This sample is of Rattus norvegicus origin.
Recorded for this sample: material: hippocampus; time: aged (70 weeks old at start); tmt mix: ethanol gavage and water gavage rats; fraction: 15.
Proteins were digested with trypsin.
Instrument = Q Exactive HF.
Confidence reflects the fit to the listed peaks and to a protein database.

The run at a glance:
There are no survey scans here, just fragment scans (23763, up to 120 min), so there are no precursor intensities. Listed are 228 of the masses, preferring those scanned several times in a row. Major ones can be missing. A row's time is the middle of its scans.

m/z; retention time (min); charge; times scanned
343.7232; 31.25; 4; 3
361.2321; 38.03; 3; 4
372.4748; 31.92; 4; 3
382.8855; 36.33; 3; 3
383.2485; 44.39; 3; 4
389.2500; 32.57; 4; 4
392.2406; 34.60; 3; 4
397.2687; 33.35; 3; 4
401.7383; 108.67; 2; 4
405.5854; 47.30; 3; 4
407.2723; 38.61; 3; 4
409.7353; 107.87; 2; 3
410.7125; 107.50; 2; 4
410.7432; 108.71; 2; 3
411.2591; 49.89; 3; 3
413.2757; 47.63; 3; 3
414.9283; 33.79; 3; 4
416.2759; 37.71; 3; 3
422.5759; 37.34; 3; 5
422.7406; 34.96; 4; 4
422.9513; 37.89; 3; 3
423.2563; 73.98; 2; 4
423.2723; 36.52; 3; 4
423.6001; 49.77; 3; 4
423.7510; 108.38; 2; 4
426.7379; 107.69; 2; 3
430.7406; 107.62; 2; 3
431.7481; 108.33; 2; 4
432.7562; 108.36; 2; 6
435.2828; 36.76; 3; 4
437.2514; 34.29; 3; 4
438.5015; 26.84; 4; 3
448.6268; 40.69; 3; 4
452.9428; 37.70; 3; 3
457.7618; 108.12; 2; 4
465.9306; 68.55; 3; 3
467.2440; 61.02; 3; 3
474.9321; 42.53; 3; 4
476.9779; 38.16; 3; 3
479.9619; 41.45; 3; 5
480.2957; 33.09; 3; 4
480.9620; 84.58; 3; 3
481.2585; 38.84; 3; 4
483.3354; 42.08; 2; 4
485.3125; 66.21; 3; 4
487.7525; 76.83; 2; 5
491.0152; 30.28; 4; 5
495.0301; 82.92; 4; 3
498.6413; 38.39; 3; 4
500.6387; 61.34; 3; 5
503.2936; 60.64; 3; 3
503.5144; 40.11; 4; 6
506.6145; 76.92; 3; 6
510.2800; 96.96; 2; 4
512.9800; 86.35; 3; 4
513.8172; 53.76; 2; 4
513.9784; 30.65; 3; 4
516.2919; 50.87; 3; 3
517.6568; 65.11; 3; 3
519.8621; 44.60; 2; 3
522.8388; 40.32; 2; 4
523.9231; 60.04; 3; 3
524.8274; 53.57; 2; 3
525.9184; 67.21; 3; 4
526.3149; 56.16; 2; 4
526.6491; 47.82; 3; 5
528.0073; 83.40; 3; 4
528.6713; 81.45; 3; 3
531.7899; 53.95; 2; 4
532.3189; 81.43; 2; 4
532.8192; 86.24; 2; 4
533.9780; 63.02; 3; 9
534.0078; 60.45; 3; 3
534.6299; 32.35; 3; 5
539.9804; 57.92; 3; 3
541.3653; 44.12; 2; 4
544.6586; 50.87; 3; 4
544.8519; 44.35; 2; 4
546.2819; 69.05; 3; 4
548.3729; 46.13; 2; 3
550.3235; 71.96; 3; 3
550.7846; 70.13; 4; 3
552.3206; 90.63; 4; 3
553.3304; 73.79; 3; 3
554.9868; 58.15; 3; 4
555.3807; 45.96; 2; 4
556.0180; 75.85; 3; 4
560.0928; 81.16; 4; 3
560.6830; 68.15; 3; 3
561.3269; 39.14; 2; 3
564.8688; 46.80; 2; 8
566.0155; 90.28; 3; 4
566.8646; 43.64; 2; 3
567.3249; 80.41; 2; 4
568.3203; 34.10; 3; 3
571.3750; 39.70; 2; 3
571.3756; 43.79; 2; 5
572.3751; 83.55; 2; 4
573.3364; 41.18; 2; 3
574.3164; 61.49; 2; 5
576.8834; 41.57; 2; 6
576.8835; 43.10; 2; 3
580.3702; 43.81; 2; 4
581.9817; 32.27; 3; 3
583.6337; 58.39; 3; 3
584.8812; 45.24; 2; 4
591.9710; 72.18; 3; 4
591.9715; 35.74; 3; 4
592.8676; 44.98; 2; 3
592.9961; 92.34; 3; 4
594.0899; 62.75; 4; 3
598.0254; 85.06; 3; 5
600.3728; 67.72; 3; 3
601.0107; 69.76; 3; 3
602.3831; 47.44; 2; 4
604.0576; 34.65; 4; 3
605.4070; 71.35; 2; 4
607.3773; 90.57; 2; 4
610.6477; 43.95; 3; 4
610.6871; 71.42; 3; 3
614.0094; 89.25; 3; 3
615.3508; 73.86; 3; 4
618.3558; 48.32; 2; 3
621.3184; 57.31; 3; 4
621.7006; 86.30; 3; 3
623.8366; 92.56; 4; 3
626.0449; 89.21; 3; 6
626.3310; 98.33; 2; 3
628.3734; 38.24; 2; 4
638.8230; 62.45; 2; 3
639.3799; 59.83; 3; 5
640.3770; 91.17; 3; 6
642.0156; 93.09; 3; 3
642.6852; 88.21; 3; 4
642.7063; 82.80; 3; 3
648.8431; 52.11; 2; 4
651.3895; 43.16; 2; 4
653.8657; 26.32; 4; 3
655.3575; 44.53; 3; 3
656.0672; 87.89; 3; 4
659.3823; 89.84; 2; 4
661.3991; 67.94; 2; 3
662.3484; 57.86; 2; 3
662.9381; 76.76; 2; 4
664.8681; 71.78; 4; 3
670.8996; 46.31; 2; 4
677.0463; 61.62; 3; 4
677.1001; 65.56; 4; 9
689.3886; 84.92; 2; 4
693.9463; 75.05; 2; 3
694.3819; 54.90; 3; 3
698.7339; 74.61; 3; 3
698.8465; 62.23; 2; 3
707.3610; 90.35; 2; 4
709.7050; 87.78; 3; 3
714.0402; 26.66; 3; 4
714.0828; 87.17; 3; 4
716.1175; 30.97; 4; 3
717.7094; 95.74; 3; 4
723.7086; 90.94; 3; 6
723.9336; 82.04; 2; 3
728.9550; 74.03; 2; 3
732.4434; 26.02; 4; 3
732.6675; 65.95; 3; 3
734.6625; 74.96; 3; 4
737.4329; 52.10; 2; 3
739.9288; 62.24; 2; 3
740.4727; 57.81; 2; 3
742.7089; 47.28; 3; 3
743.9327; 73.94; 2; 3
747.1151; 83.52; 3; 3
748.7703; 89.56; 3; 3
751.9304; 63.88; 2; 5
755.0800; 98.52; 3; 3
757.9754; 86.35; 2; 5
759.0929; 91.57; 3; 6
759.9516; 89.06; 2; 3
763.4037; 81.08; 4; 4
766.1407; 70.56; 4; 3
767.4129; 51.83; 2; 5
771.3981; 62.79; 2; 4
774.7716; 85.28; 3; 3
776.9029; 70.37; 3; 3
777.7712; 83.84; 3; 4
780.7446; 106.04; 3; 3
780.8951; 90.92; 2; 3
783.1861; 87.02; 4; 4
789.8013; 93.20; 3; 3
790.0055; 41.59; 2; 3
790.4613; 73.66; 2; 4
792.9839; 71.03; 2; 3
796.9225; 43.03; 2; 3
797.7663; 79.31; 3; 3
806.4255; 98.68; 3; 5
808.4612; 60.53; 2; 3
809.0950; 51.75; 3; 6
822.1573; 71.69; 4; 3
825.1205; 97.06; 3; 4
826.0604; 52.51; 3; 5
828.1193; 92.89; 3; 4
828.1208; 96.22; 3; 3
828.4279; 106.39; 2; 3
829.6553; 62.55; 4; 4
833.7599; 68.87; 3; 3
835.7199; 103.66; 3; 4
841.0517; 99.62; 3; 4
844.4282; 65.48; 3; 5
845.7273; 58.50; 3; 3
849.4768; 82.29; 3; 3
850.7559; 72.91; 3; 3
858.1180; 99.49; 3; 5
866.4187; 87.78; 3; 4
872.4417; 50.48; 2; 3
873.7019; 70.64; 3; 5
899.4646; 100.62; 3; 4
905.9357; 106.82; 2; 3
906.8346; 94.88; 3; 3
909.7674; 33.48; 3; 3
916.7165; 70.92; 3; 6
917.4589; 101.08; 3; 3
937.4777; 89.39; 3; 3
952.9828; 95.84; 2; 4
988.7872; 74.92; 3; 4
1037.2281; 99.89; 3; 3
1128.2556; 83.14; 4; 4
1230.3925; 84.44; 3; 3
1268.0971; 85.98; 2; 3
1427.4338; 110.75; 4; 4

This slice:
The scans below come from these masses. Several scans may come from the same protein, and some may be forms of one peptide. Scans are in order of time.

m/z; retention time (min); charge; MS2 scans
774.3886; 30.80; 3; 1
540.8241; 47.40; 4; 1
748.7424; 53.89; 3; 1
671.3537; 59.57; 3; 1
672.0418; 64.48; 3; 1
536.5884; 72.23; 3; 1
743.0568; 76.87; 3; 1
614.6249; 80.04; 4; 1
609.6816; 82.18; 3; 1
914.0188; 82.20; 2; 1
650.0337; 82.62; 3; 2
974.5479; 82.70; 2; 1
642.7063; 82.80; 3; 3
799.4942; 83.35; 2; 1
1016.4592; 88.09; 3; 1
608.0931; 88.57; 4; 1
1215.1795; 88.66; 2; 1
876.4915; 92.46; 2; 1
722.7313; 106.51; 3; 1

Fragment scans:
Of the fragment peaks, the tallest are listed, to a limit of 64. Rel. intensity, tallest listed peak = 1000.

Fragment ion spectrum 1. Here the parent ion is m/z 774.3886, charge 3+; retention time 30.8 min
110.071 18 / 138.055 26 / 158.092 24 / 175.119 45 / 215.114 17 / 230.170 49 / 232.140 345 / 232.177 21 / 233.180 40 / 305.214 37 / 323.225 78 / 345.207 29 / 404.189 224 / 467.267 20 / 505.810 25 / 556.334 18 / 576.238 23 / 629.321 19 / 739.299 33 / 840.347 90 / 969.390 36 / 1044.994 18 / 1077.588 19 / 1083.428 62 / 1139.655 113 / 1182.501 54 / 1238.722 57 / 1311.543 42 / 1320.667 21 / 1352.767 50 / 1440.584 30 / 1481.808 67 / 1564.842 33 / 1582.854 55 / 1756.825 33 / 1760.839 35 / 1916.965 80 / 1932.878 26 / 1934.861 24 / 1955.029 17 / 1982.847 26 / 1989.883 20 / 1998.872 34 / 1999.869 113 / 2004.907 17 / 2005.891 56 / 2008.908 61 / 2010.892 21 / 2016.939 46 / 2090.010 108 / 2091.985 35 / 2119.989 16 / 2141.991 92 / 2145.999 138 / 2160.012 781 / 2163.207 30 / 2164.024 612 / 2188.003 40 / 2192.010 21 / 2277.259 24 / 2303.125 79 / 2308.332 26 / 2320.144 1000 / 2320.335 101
Marked peaks: [(175.12, "y1"), (232.14, "y2"), (404.19, "y4"), (576.24, "y6"), (739.30, "y7"), (840.35, "y8"), (969.39, "y9"), (1083.43, "y10"), (1182.50, "y11"), (1311.54, "y12"), (1440.58, "y13"), (505.81, "b4²⁺"), (1139.66, "b5"), (1238.72, "b6"), (1352.77, "b7"), (1481.81, "b8"), (1582.85, "b9"), (2090.01, "b14"), (158.09, "y1-NH3"), (215.11, "y2-NH3"), (1564.84, "b9-H2O"), (305.21, "tag ion")]
Interpretation: [TMTpro]-GSK[TMTpro]EEVNETYGDGDGR [0.99]
Source protein: Arf-GAP with GTPase, ANK repeat and PH domain-containing protein 3 (Agap3, A0A0G2K2D4)

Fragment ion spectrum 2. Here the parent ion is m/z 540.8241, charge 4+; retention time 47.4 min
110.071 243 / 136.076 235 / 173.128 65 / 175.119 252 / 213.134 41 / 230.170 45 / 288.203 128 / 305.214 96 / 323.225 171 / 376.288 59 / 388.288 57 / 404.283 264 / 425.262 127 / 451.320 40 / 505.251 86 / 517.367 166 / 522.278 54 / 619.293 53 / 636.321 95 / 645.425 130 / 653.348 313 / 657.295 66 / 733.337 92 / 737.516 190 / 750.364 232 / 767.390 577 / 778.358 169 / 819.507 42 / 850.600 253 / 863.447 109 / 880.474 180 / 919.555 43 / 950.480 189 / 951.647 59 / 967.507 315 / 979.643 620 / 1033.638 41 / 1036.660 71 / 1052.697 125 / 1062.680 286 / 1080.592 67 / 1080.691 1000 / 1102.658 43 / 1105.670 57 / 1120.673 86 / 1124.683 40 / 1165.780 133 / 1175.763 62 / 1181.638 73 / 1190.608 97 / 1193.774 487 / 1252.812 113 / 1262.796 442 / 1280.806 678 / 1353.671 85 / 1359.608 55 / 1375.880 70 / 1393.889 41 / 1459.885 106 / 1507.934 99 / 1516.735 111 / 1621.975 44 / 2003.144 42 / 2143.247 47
Marked peaks: [(175.12, "y1"), (288.20, "y2"), (425.26, "y3"), (213.13, "y3²⁺"), (653.35, "y5"), (767.39, "y6"), (880.47, "y7"), (967.51, "y8"), (1080.59, "y9"), (1181.64, "y10"), (737.52, "b1"), (850.60, "b2"), (979.64, "b3"), (1080.69, "b4"), (1193.77, "b5"), (1280.81, "b6"), (1393.89, "b7"), (1507.93, "b8"), (1621.98, "b9"), (522.28, "y4-NH3"), (636.32, "y5-NH3"), (750.36, "y6-NH3"), (863.45, "y7-NH3"), (950.48, "y8-NH3"), (1062.68, "b4-H2O"), (1175.76, "b5-H2O"), (1262.80, "b6-H2O"), (1375.88, "b7-H2O"), (951.65, "a3"), (1052.70, "a4"), (1165.78, "a5"), (1252.81, "a6"), (110.07, "imm(H)"), (305.21, "tag ion")]
Interpretation: [TMTpro]-K[TMTpro]LETLSLNNNHLR [0.99]
Source protein: Leucine-rich repeat-containing protein 57 (Lrrc57, Q5FVI3)

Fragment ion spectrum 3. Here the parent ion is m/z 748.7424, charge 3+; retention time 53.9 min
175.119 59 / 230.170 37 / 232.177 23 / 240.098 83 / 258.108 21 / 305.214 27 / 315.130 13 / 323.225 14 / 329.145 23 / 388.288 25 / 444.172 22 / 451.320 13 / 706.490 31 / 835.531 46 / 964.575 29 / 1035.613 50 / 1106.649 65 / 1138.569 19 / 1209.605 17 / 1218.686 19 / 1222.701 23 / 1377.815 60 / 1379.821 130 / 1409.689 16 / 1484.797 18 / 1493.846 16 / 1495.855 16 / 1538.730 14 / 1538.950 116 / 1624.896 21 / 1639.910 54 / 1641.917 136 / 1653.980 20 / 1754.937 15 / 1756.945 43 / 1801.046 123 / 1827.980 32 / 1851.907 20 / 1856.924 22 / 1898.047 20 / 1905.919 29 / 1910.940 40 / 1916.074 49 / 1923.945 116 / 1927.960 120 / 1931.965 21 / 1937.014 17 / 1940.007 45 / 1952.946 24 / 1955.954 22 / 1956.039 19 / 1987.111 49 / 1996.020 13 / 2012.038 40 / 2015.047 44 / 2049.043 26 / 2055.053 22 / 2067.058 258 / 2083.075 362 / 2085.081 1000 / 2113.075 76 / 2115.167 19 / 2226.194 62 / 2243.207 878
Marked peaks: [(175.12, "y1"), (706.49, "y3"), (835.53, "y4"), (964.58, "y5"), (1035.61, "y6"), (1106.65, "y7"), (1538.95, "y8"), (1653.98, "y9"), (1801.05, "y10"), (1916.07, "y11"), (1987.11, "y12"), (2115.17, "y13"), (258.11, "b2"), (329.15, "b3"), (444.17, "b4"), (1138.57, "b7"), (1209.61, "b8"), (1409.69, "b10"), (1538.73, "b11"), (1898.05, "y11-H2O"), (240.10, "b2-H2O"), (305.21, "tag ion")]
Interpretation: [Acetyl]-SQADFDK[TMTpro]AAEEVK[TMTpro]R [0.99]
Source protein: Acyl-CoA-binding protein (Dbi, P11030)

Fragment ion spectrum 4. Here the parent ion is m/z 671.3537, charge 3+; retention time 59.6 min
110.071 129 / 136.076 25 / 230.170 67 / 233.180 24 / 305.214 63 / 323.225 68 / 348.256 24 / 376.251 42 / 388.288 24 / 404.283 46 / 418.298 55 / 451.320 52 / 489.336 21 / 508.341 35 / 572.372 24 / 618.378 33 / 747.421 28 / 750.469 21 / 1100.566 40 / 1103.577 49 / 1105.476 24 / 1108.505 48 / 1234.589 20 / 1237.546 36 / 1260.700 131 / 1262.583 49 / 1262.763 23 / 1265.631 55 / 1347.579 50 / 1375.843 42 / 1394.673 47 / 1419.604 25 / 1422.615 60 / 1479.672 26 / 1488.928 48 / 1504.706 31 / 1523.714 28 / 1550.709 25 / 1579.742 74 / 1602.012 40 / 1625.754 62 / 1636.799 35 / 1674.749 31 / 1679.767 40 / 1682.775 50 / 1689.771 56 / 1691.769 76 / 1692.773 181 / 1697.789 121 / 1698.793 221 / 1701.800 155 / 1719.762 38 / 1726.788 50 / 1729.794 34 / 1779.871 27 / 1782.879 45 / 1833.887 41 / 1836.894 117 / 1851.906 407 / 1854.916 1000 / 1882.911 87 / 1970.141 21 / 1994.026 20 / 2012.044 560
Marked peaks: [(451.32, "y1"), (508.34, "y2"), (750.47, "y4"), (1265.63, "y8"), (1394.67, "y9"), (1523.71, "y10"), (1636.80, "y11"), (376.25, "b1"), (489.34, "b2"), (618.38, "b3"), (747.42, "b4"), (1262.58, "b8"), (1504.71, "b10"), (348.26, "a1"), (1234.59, "a8"), (2012.04, "precursor"), (136.08, "imm(Y)"), (305.21, "tag ion")]
Interpretation: [TMTpro]-ALEESNYELEGK[TMTpro] and a sodium ion in place of a proton (+21.982 Da), position not fixed by the fragments [0.40]
Source protein: Keratin, type I cytoskeletal 10 (KRT10, P13645, Homo sapiens) (or a close relative), a common contaminant, if the peptide is right

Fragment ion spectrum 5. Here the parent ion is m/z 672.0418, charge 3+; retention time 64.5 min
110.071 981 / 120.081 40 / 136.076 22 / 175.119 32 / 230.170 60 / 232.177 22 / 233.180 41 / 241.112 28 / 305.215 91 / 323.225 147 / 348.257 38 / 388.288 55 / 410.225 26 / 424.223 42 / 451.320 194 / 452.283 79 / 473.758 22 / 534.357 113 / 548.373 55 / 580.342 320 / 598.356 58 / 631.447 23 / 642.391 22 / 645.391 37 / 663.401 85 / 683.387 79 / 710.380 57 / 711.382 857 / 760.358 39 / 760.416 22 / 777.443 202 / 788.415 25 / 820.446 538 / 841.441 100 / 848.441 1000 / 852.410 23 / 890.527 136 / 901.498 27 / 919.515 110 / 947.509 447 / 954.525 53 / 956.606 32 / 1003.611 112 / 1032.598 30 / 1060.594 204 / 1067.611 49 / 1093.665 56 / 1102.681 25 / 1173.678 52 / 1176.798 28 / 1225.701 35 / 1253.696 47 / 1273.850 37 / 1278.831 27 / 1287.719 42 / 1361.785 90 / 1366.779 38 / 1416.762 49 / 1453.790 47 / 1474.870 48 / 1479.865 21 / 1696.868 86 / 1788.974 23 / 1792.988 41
Marked peaks: [(451.32, "y1"), (598.36, "y2"), (841.44, "y4"), (954.53, "y5"), (1067.61, "y6"), (452.28, "b1"), (580.34, "b2"), (711.38, "b3"), (848.44, "b4"), (947.51, "b5"), (1060.59, "b6"), (1173.68, "b7"), (1287.72, "b8"), (1416.76, "b9"), (534.36, "y2-CH4SO"), (663.40, "y3-CH4SO"), (777.44, "y4-CH4SO"), (890.53, "y5-CH4SO"), (1003.61, "y6-CH4SO"), (1102.68, "y7-CH4SO"), (683.39, "a3"), (820.45, "a4"), (919.52, "a5"), (1032.60, "a6"), (110.07, "imm(H)"), (120.08, "imm(F)"), (305.22, "tag ion")]
Interpretation: [TMTpro]-FQMHVLLNEM[Oxidation]K[TMTpro] [0.99]
Source protein: AMP deaminase 2 (Ampd2, Q02356)

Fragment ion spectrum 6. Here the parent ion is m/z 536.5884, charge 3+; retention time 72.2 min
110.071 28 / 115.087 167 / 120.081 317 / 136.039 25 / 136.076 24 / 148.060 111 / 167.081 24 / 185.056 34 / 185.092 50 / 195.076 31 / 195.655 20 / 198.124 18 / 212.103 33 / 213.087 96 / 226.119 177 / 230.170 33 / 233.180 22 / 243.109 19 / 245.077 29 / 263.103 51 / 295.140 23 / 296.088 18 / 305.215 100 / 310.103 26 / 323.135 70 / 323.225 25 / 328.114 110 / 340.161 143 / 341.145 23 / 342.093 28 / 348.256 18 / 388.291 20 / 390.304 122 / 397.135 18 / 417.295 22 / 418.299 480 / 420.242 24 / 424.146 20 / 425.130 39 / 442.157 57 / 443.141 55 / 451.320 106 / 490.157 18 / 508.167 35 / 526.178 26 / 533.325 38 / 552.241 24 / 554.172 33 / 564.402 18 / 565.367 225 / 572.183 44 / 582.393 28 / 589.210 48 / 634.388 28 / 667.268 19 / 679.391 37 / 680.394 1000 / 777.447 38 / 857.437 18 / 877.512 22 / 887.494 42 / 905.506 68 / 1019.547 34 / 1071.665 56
Marked peaks: [(148.06, "y1"), (589.21, "y5"), (418.30, "b1"), (565.37, "b2"), (680.39, "b3"), (777.45, "b4"), (905.51, "b5"), (1019.55, "b6"), (245.08, "y2-NH3"), (572.18, "y5-NH3"), (887.49, "b5-H2O"), (390.30, "a1"), (877.51, "a5"), (185.09, "internal DP-CO"), (198.12, "internal PQ-CO"), (212.10, "internal NP"), (213.09, "internal DP"), (226.12, "internal PQ"), (243.11, "internal QN"), (263.10, "internal FD"), (328.11, "internal PDD"), (340.16, "internal PQN"), (341.15, "internal DPQ"), (442.16, "internal NPDD"), (552.24, "internal PQNPD"), (667.27, "internal PQNPDD"), (120.08, "imm(F)"), (305.22, "tag ion")]
Interpretation: [TMTpro]-IFDPQNPDDNE [0.99]
Source protein: Crk-like protein (Crkl, Q5U2U2)

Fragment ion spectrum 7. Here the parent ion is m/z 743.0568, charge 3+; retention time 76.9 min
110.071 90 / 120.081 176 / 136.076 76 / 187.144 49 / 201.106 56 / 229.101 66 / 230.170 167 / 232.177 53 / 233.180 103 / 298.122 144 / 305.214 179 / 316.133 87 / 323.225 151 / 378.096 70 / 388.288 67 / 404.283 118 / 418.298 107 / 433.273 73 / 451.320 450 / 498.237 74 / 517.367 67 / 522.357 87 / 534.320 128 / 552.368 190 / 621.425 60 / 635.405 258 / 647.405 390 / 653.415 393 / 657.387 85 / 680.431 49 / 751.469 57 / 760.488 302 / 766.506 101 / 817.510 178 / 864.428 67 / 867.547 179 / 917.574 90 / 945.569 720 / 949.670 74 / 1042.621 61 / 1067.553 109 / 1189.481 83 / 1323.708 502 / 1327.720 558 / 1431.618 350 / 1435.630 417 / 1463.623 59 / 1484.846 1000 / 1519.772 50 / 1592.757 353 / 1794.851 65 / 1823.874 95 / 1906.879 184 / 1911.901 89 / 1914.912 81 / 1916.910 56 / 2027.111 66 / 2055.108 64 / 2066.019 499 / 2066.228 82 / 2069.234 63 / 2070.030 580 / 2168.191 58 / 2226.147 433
Marked peaks: [(451.32, "y1"), (635.41, "y3"), (1823.87, "y13"), (404.28, "b1"), (517.37, "b2"), (680.43, "b3"), (751.47, "b4"), (1592.76, "b11"), (136.08, "imm(Y)"), (305.21, "tag ion")]
Interpretation: [TMTpro]-VLYAYGYYTGDPSK[TMTpro], carrying a sodium ion in place of a proton (+21.982 Da) at an undetermined site [0.30]
Source protein: Microsomal glutathione S-transferase 3 (Mgst3, D4ADS4), if the peptide is right

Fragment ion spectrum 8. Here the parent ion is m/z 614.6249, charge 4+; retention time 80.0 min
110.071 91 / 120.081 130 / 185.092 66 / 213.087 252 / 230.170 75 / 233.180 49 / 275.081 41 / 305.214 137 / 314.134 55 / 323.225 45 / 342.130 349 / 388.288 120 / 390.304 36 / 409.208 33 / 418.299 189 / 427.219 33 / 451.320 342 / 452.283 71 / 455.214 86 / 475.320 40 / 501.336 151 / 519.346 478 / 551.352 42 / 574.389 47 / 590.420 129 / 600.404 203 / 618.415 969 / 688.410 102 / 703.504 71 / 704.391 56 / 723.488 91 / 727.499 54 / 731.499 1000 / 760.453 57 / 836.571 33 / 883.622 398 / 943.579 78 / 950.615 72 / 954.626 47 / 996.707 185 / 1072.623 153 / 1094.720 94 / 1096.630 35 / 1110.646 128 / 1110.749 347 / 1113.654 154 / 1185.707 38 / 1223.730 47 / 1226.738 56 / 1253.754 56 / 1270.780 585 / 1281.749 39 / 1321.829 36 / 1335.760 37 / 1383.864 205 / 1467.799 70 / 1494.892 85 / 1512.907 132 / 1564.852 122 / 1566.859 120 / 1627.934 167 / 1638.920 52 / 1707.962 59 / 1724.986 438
Marked peaks: [(451.32, "y1"), (883.62, "y2"), (996.71, "y3"), (1110.75, "y4"), (1270.78, "y5"), (1383.86, "y6"), (1512.91, "y7"), (1627.93, "y8"), (1724.99, "y9"), (418.30, "b1"), (519.35, "b2"), (618.42, "b3"), (731.50, "b4"), (943.58, "b6"), (1072.62, "b7"), (1185.71, "b8"), (1253.75, "y5-NH3"), (1494.89, "y7-H2O"), (1707.96, "y9-NH3"), (501.34, "b2-H2O"), (600.40, "b3-H2O"), (390.30, "a1"), (590.42, "a3"), (703.50, "a4"), (185.09, "internal PD-CO"), (213.09, "internal PD"), (275.08, "internal C[Carbamidomethyl]N"), (342.13, "internal PDE"), (455.21, "internal LPDE"), (305.21, "tag ion")]
Interpretation: [TMTpro]-LTVLPDELC[Carbamidomethyl]NLK[TMTpro]K[TMTpro] [0.99]
Source protein: Leucine-rich repeat-containing protein 57 (Lrrc57, Q5FVI3)

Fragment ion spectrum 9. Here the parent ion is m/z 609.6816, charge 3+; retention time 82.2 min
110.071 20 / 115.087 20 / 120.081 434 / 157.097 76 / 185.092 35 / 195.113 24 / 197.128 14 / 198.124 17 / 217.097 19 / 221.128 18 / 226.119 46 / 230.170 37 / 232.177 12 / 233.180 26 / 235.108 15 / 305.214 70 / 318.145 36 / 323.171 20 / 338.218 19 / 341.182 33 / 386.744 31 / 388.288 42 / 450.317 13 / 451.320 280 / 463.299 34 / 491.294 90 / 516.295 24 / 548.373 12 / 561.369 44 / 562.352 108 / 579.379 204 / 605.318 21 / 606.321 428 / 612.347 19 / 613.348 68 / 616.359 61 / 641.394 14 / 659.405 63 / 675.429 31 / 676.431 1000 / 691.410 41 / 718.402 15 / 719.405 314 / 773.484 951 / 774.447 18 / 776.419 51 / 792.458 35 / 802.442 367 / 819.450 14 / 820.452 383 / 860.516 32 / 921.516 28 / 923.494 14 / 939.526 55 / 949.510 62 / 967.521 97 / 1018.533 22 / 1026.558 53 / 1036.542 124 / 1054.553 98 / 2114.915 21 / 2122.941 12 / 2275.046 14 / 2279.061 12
Marked peaks: [(451.32, "y1"), (579.38, "y2"), (676.43, "y3"), (773.48, "y4"), (860.52, "y5"), (491.29, "b1"), (606.32, "b2"), (719.41, "b3"), (820.45, "b4"), (967.52, "b5"), (1054.55, "b6"), (561.37, "y2-H2O"), (562.35, "y2-NH3"), (659.41, "y3-NH3"), (802.44, "b4-H2O"), (949.51, "b5-H2O"), (1036.54, "b6-H2O"), (463.30, "a1"), (691.41, "a3"), (792.46, "a4"), (939.53, "a5"), (1026.56, "a6"), (157.10, "internal SP-CO"), (185.09, "internal SP"), (195.11, "internal PP"), (198.12, "internal PQ-CO"), (217.10, "internal FS-H2O"), (226.12, "internal PQ"), (235.11, "internal FS"), (323.17, "internal PPQ"), (120.08, "imm(F)"), (305.21, "tag ion")]
Interpretation: [TMTpro]-WDLTFSPPQK[TMTpro] [0.99]
Source protein: Junctophilin (Jph3, D3ZWH2)

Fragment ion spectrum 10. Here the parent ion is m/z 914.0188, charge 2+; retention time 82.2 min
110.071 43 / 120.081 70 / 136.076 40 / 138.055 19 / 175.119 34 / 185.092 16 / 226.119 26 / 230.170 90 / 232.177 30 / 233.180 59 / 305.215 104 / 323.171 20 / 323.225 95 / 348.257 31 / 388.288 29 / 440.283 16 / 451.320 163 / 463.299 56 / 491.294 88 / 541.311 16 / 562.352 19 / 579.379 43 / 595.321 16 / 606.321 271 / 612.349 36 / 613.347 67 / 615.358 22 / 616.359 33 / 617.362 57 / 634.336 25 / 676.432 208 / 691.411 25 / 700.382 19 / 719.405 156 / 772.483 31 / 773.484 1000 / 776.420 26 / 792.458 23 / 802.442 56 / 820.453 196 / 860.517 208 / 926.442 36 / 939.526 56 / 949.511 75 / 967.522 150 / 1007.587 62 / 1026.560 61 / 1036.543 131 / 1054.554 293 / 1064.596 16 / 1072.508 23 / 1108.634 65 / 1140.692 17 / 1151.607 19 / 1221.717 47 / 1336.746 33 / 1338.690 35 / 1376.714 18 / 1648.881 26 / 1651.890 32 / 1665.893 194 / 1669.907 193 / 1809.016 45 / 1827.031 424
Same neutral mass as scan 9, at another charge and at about the same time. The peaks in common include that scan's b4, b5, b6, y1, y2, y3, y4 and y5.
Marked peaks: [(451.32, "y1"), (579.38, "y2"), (676.43, "y3"), (773.48, "y4"), (860.52, "y5"), (1007.59, "y6"), (1108.63, "y7"), (1221.72, "y8"), (1336.75, "y9"), (491.29, "b1"), (606.32, "b2"), (719.41, "b3"), (820.45, "b4"), (967.52, "b5"), (1054.55, "b6"), (1151.61, "b7"), (1376.71, "b9"), (562.35, "y2-NH3"), (802.44, "b4-H2O"), (949.51, "b5-H2O"), (1036.54, "b6-H2O"), (463.30, "a1"), (691.41, "a3"), (792.46, "a4"), (939.53, "a5"), (1026.56, "a6"), (1827.03, "precursor"), (185.09, "internal SP"), (226.12, "internal PQ"), (323.17, "internal PPQ"), (120.08, "imm(F)"), (305.22, "tag ion")]
Interpretation: [TMTpro]-WDLTFSPPQK[TMTpro] [0.99]
Source protein: Junctophilin (Jph3, D3ZWH2)

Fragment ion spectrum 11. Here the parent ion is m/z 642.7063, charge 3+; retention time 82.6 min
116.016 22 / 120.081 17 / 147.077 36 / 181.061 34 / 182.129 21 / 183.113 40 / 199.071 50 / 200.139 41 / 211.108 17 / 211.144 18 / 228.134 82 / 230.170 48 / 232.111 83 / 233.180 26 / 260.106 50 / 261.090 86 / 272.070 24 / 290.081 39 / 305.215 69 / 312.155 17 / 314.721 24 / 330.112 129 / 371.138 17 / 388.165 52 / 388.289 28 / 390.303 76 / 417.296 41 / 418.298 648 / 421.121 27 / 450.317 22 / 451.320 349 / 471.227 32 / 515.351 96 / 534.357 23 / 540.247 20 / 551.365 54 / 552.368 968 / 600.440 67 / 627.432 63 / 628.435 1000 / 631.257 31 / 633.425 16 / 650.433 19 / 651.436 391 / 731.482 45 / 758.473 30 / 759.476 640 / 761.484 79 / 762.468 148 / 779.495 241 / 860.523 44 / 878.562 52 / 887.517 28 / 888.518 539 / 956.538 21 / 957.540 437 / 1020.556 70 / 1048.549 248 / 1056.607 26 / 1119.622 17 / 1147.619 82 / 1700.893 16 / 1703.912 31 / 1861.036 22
Marked peaks: [(451.32, "y1"), (552.37, "y2"), (651.44, "y3"), (779.50, "y4"), (878.56, "y5"), (418.30, "b1"), (515.35, "b2"), (628.44, "b3"), (759.48, "b4"), (888.52, "b5"), (1048.55, "b6"), (1147.62, "b7"), (534.36, "y2-H2O"), (633.43, "y3-H2O"), (761.48, "y4-H2O"), (762.47, "y4-NH3"), (390.30, "a1"), (600.44, "a3"), (731.48, "a4"), (860.52, "a5"), (1020.56, "a6"), (1119.62, "a7"), (200.14, "internal VQ-CO"), (211.14, "internal PL"), (228.13, "internal VQ"), (232.11, "internal C[Carbamidomethyl]V-CO"), (260.11, "internal C[Carbamidomethyl]V"), (261.09, "internal ME"), (272.07, "internal EC[Carbamidomethyl]-H2O"), (290.08, "internal EC[Carbamidomethyl]"), (388.17, "internal C[Carbamidomethyl]VQ"), (421.12, "internal MEC[Carbamidomethyl]"), (471.23, "internal PLME"), (631.26, "internal PLMEC[Carbamidomethyl]"), (305.22, "tag ion")]
Interpretation: [TMTpro]-LPLMEC[Carbamidomethyl]VQVTK[TMTpro] [0.99]
Source protein: ATP-dependent 6-phosphofructokinase, muscle type (Pfkm, P47858) (or a close relative)

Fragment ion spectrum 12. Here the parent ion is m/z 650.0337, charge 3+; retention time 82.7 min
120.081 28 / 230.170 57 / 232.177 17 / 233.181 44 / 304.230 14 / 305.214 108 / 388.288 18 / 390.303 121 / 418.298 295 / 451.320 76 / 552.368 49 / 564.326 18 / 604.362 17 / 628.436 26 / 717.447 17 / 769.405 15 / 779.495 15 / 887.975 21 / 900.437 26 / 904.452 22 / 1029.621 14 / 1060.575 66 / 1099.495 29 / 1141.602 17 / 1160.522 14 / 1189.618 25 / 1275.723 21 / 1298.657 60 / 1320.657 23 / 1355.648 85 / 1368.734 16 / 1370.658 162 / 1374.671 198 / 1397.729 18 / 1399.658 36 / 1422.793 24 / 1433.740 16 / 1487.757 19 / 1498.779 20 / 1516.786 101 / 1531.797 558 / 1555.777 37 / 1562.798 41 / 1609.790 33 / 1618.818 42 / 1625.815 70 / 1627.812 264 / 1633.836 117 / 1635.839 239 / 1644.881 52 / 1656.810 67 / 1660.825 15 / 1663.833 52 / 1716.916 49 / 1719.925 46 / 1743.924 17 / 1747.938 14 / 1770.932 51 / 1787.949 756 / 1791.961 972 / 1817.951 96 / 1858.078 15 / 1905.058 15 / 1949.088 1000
Marked peaks: [(451.32, "y1"), (552.37, "y2"), (779.50, "y4"), (1189.62, "y7"), (1320.66, "y8"), (1433.74, "y9"), (418.30, "b1"), (628.44, "b3"), (390.30, "a1"), (305.21, "tag ion")]
Interpretation: [TMTpro]-LPLMEC[Carbamidomethyl]VQVTK[TMTpro], carrying a sodium ion in place of a proton (+21.982 Da) at an undetermined site [0.40]
Source protein: ATP-dependent 6-phosphofructokinase, muscle type (Pfkm, P47858) (or a close relative), if the peptide is right

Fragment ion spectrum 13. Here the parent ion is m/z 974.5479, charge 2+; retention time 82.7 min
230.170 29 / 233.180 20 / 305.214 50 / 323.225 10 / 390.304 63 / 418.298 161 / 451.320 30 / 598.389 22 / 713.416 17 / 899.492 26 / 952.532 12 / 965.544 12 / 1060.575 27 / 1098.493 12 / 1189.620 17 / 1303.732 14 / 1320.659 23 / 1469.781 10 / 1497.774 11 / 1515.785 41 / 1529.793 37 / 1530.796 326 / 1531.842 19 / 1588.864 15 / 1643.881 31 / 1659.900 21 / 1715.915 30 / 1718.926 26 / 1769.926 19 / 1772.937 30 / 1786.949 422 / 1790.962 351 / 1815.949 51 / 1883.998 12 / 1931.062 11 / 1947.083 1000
Marked peaks: [(451.32, "y1"), (1189.62, "y7"), (1320.66, "y8"), (1530.80, "y10"), (418.30, "b1"), (1497.77, "b10"), (390.30, "a1"), (1469.78, "a10"), (965.54, "precursor-H2O²⁺"), (305.21, "tag ion")]
Interpretation: [TMTpro]-LPLMEC[Carbamidomethyl]VQVTK[TMTpro], carrying a sodium ion in place of a proton (+21.982 Da) at an undetermined site [0.40]
Source protein: ATP-dependent 6-phosphofructokinase, muscle type (Pfkm, P47858) (or a close relative), if the peptide is right

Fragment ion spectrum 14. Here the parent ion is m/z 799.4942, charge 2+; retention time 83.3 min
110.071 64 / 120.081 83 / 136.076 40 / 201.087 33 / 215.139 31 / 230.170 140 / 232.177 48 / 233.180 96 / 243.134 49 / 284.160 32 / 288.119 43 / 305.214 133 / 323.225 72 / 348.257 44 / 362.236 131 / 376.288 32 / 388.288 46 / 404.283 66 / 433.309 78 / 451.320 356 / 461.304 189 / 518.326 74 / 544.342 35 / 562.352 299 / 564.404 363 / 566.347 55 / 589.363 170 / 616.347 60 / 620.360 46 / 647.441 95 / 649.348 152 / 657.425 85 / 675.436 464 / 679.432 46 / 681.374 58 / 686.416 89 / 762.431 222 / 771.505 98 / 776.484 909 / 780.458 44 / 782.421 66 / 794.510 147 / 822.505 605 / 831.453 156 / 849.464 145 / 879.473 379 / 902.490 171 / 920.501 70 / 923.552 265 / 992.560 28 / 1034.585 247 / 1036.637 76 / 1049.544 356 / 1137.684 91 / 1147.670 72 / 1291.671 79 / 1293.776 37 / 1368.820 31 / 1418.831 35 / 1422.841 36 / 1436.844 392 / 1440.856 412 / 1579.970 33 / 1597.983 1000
Marked peaks: [(451.32, "y1"), (564.40, "y2"), (679.43, "y3"), (776.48, "y4"), (923.55, "y5"), (1036.64, "y6"), (1137.68, "y7"), (362.24, "b1"), (461.30, "b2"), (562.35, "b3"), (675.44, "b4"), (822.51, "b5"), (1034.59, "b7"), (1147.67, "b8"), (544.34, "b3-H2O"), (657.43, "b4-H2O"), (433.31, "a2"), (647.44, "a4"), (794.51, "a5"), (1597.98, "precursor"), (215.14, "internal TL"), (120.08, "imm(F)"), (305.21, "tag ion")]
Interpretation: [TMTpro]-GVTLFPDIK[TMTpro] [0.99]
Source protein: Calsyntenin-2 (Clstn2, Q8VDA1)

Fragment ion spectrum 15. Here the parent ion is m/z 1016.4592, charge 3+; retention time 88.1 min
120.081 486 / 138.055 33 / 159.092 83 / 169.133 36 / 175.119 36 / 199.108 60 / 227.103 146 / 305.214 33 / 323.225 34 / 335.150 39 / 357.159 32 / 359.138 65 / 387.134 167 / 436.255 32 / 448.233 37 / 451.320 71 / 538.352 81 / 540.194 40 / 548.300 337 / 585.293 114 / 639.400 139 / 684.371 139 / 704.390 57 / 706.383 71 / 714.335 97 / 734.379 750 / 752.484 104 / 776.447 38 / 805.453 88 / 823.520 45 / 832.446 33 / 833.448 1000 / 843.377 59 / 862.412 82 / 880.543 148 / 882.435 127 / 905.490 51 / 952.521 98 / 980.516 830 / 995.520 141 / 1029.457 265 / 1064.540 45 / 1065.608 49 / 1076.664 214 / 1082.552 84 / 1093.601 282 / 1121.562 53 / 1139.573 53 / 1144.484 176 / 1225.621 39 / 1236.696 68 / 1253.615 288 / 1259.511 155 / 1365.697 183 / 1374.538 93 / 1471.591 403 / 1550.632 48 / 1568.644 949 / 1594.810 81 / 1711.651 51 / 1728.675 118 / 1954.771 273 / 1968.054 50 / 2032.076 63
Marked peaks: [(175.12, "y1"), (335.15, "y2"), (448.23, "y3"), (585.29, "y4"), (714.34, "y5"), (843.38, "y6"), (1029.46, "y7"), (1144.48, "y8"), (1259.51, "y9"), (1374.54, "y10"), (1471.59, "y11"), (1568.64, "y12"), (1728.68, "y13"), (1954.77, "y15"), (548.30, "b3"), (734.38, "b4"), (833.45, "b5"), (980.52, "b6"), (1093.60, "b7"), (1550.63, "y12-H2O"), (1711.65, "y13-NH3"), (706.38, "a4"), (805.45, "a5"), (952.52, "a6"), (1065.61, "a7"), (199.11, "internal PE-CO"), (227.10, "internal PE"), (387.13, "internal PEC[Carbamidomethyl]"), (540.19, "internal PPDDD"), (120.08, "imm(F)"), (159.09, "imm(W)"), (305.21, "tag ion")]
Interpretation: [TMTpro]-GADWVFIPEC[Carbamidomethyl]PPDDDWEEHLC[Carbamidomethyl]R [0.99]
Source protein: ATP-dependent 6-phosphofructokinase, muscle type (Pfkm, P47858)

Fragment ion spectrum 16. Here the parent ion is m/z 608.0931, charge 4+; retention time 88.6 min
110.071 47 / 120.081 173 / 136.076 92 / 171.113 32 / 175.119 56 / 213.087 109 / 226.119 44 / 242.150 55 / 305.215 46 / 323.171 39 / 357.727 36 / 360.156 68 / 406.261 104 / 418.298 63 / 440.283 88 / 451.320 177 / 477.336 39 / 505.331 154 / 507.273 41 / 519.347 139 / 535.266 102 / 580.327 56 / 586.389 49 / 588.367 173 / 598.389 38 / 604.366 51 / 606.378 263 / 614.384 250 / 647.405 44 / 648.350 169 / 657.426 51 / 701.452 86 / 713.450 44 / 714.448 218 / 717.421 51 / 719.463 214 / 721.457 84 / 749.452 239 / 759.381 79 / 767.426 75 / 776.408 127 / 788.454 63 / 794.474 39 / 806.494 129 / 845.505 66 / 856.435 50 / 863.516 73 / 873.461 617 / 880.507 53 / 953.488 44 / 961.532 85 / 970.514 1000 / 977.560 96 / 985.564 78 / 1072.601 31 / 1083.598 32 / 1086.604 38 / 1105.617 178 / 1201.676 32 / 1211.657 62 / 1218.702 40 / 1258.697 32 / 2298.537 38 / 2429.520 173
Marked peaks: [(175.12, "y1"), (535.27, "y4"), (648.35, "y5"), (776.41, "y6"), (873.46, "y7"), (970.51, "y8"), (1083.60, "y9"), (1211.66, "y11"), (406.26, "b1"), (519.35, "b2"), (606.38, "b3"), (719.46, "b4"), (806.49, "b5"), (863.52, "b6"), (977.56, "b7"), (1105.62, "b8"), (1218.70, "b9"), (759.38, "y6-NH3"), (856.44, "y7-NH3"), (953.49, "y8-NH3"), (588.37, "b3-H2O"), (701.45, "b4-H2O"), (845.51, "b6-H2O"), (1201.68, "b9-NH3"), (1258.70, "b10-NH3"), (171.11, "internal LG"), (226.12, "internal PQ"), (242.15, "internal QL"), (323.17, "internal PPQ"), (305.22, "tag ion")]
Interpretation: [TMTpro]-TLSLSGNQLGALPPQLC[Carbamidomethyl]SLR [0.99]
Source protein: Leucine-rich repeat-containing protein 57 (Lrrc57, Q5FVI3)

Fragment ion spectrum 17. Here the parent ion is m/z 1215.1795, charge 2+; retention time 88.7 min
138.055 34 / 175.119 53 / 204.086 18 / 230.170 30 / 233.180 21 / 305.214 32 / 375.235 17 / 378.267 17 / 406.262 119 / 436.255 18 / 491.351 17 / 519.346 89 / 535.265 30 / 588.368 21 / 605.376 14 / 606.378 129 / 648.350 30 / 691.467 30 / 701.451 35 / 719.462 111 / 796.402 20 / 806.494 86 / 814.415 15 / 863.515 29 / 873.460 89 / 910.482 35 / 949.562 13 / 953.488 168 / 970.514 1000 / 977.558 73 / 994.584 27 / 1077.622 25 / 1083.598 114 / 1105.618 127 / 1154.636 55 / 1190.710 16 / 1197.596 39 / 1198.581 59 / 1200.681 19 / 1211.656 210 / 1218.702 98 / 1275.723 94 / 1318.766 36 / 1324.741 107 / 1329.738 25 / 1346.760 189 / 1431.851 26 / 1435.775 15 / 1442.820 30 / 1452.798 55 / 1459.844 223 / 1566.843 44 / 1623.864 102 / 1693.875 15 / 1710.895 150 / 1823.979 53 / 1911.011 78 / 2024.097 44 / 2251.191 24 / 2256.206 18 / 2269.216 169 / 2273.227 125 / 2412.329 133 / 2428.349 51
The same neutral mass as scan 16, in a different charge state and at about the same time. Recurring here: scan 16's b9, y1, y4, y5, y7, y8, y9 and y11.
Marked peaks: [(175.12, "y1"), (375.24, "y3"), (535.27, "y4"), (648.35, "y5"), (873.46, "y7"), (970.51, "y8"), (1083.60, "y9"), (1154.64, "y10"), (1211.66, "y11"), (1324.74, "y12"), (1452.80, "y13"), (1566.84, "y14"), (1623.86, "y15"), (1710.90, "y16"), (1823.98, "y17"), (1911.01, "y18"), (2024.10, "y19"), (406.26, "b1"), (519.35, "b2"), (606.38, "b3"), (719.46, "b4"), (806.49, "b5"), (863.52, "b6"), (977.56, "b7"), (1105.62, "b8"), (1218.70, "b9"), (1275.72, "b10"), (1346.76, "b11"), (1459.84, "b12"), (953.49, "y8-NH3"), (1435.78, "y13-NH3"), (1693.88, "y16-NH3"), (588.37, "b3-H2O"), (701.45, "b4-H2O"), (1200.68, "b9-H2O"), (1329.74, "b11-NH3"), (1442.82, "b12-NH3"), (378.27, "a1"), (491.35, "a2"), (691.47, "a4"), (949.56, "a7"), (1077.62, "a8"), (1190.71, "a9"), (1318.77, "a11"), (1431.85, "a12"), (436.26, "internal LPPQ"), (305.21, "tag ion")]
Interpretation: [TMTpro]-TLSLSGNQLGALPPQLC[Carbamidomethyl]SLR [0.99]
Source protein: Leucine-rich repeat-containing protein 57 (Lrrc57, Q5FVI3)

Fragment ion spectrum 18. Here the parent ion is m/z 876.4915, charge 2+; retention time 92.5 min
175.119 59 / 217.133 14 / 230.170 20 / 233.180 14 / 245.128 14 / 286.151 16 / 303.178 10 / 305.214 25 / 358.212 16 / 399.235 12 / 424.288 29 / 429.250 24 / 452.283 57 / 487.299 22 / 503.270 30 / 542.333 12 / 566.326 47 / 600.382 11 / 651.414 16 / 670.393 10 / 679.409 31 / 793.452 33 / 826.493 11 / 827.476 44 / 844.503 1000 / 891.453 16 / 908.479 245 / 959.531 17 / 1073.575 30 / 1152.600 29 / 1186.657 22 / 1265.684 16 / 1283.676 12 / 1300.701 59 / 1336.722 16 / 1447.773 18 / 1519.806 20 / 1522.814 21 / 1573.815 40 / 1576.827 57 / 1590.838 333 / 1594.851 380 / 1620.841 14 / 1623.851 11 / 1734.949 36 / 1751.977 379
Marked peaks: [(175.12, "y1"), (303.18, "y2"), (487.30, "y4"), (600.38, "y5"), (844.50, "y7"), (959.53, "y8"), (1073.58, "y9"), (1186.66, "y10"), (1300.70, "y11"), (452.28, "b1"), (566.33, "b2"), (679.41, "b3"), (793.45, "b4"), (908.48, "b5"), (1152.60, "b7"), (1265.68, "b8"), (1336.72, "b9"), (286.15, "y2-NH3"), (399.24, "y3-NH3"), (827.48, "y7-NH3"), (1283.68, "y11-NH3"), (891.45, "b5-NH3"), (424.29, "a1"), (651.41, "a3"), (1751.98, "precursor"), (217.13, "internal PF-CO"), (245.13, "internal PF"), (358.21, "internal PFL"), (429.25, "internal PFLA"), (542.33, "internal PFLAL"), (670.39, "internal PFLALQ"), (305.21, "tag ion")]
Interpretation: [TMTpro]-FNLNDPFLALQR [0.99]
Source protein: Cortactin-binding protein 2 (Cttnbp2, Q2IBD4)

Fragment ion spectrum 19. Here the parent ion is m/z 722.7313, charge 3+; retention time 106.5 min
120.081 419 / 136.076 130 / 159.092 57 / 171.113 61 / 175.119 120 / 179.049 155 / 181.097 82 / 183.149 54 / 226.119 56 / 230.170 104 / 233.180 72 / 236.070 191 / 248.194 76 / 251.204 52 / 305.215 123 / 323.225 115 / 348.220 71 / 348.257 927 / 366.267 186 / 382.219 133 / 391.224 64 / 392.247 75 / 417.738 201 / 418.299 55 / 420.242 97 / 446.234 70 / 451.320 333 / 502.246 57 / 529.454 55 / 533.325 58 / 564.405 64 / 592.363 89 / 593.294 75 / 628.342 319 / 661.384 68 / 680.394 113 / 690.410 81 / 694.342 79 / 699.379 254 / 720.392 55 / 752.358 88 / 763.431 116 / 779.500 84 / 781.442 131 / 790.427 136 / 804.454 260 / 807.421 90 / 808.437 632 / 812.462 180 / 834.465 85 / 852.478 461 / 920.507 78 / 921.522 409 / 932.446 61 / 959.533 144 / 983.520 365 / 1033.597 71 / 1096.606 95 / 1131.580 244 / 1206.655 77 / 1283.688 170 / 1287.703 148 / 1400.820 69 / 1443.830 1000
Marked peaks: [(175.12, "y1"), (628.34, "y5"), (699.38, "y6"), (812.46, "y7"), (959.53, "y8"), (1131.58, "y10"), (392.25, "b1"), (592.36, "b3"), (808.44, "b5"), (921.52, "b6"), (1206.66, "b9"), (661.38, "b4-H2O"), (790.43, "b5-H2O"), (120.08, "imm(F)"), (305.22, "tag ion")]
Interpretation: [TMTpro]-SSLSELLGDFLAPLENR at M+1 [0.99]
Source protein: Cortactin-binding protein 2 (Cttnbp2, Q2IBD4)

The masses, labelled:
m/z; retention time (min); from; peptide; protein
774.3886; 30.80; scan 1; [TMTpro]-GSK[TMTpro]EEVNETYGDGDGR; Agap3
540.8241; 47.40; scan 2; [TMTpro]-K[TMTpro]LETLSLNNNHLR; Lrrc57
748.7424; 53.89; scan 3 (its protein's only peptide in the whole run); [Acetyl]-SQADFDK[TMTpro]AAEEVK[TMTpro]R; Dbi (rests on one peptide)
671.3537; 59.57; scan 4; [TMTpro]-ALEESNYELEGK[TMTpro] with a sodium ion in place of a proton (+21.982 Da) (unlocalised) (only a guess); KRT10 of Homo sapiens (or a close relative), a contaminant, if the peptide is right
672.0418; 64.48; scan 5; [TMTpro]-FQMHVLLNEM[Oxidation]K[TMTpro]; Ampd2
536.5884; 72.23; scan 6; [TMTpro]-IFDPQNPDDNE; Crkl
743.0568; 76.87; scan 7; [TMTpro]-VLYAYGYYTGDPSK[TMTpro] with a sodium ion in place of a proton (+21.982 Da); the site is not settled (only a guess); Mgst3, if the peptide is right
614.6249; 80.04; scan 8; [TMTpro]-LTVLPDELC[Carbamidomethyl]NLK[TMTpro]K[TMTpro]; Lrrc57
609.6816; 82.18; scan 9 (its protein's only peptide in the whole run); [TMTpro]-WDLTFSPPQK[TMTpro]; Jph3 (rests on one peptide)
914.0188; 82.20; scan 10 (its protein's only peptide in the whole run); [TMTpro]-WDLTFSPPQK[TMTpro]; Jph3 (rests on one peptide)
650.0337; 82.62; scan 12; [TMTpro]-LPLMEC[Carbamidomethyl]VQVTK[TMTpro] and a sodium ion in place of a proton (+21.982 Da), position not fixed by the fragments (only a guess); Pfkm (or a close relative), if the peptide is right
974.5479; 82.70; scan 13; [TMTpro]-LPLMEC[Carbamidomethyl]VQVTK[TMTpro] and a sodium ion in place of a proton (+21.982 Da), position not fixed by the fragments (only a guess); Pfkm (or a close relative), if the peptide is right
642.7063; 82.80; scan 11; [TMTpro]-LPLMEC[Carbamidomethyl]VQVTK[TMTpro]; Pfkm (or a close relative)
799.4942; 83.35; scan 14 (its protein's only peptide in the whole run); [TMTpro]-GVTLFPDIK[TMTpro]; Clstn2 (rests on one peptide)
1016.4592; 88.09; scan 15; [TMTpro]-GADWVFIPEC[Carbamidomethyl]PPDDDWEEHLC[Carbamidomethyl]R; Pfkm
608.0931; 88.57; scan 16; [TMTpro]-TLSLSGNQLGALPPQLC[Carbamidomethyl]SLR; Lrrc57
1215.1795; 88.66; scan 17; [TMTpro]-TLSLSGNQLGALPPQLC[Carbamidomethyl]SLR; Lrrc57
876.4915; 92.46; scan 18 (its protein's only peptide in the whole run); [TMTpro]-FNLNDPFLALQR; Cttnbp2 (rests on one peptide)
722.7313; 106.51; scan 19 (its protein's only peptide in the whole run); [TMTpro]-SSLSELLGDFLAPLENR at M+1; Cttnbp2 (rests on one peptide)

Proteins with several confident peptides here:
- Scans 2, 8, 16 and 17: 3 peptides of Leucine-rich repeat-containing protein 57 (Lrrc57, Q5FVI3). These scans cover residues 74-98 and 112-131 of its 239 residues.
- Scans 11 and 15: 2 peptides of ATP-dependent 6-phosphofructokinase, muscle type (Pfkm, P47858). These scans cover residues 224-245 and 346-356 of its 780 residues. 1 of the peptides could also come from a close relative. Scans 12 and 13 may belong here too.
- Scans 18 and 19: 2 peptides of Cortactin-binding protein 2 (Cttnbp2, Q2IBD4). These scans cover residues 78-89 and 1192-1208 of its 1649 residues.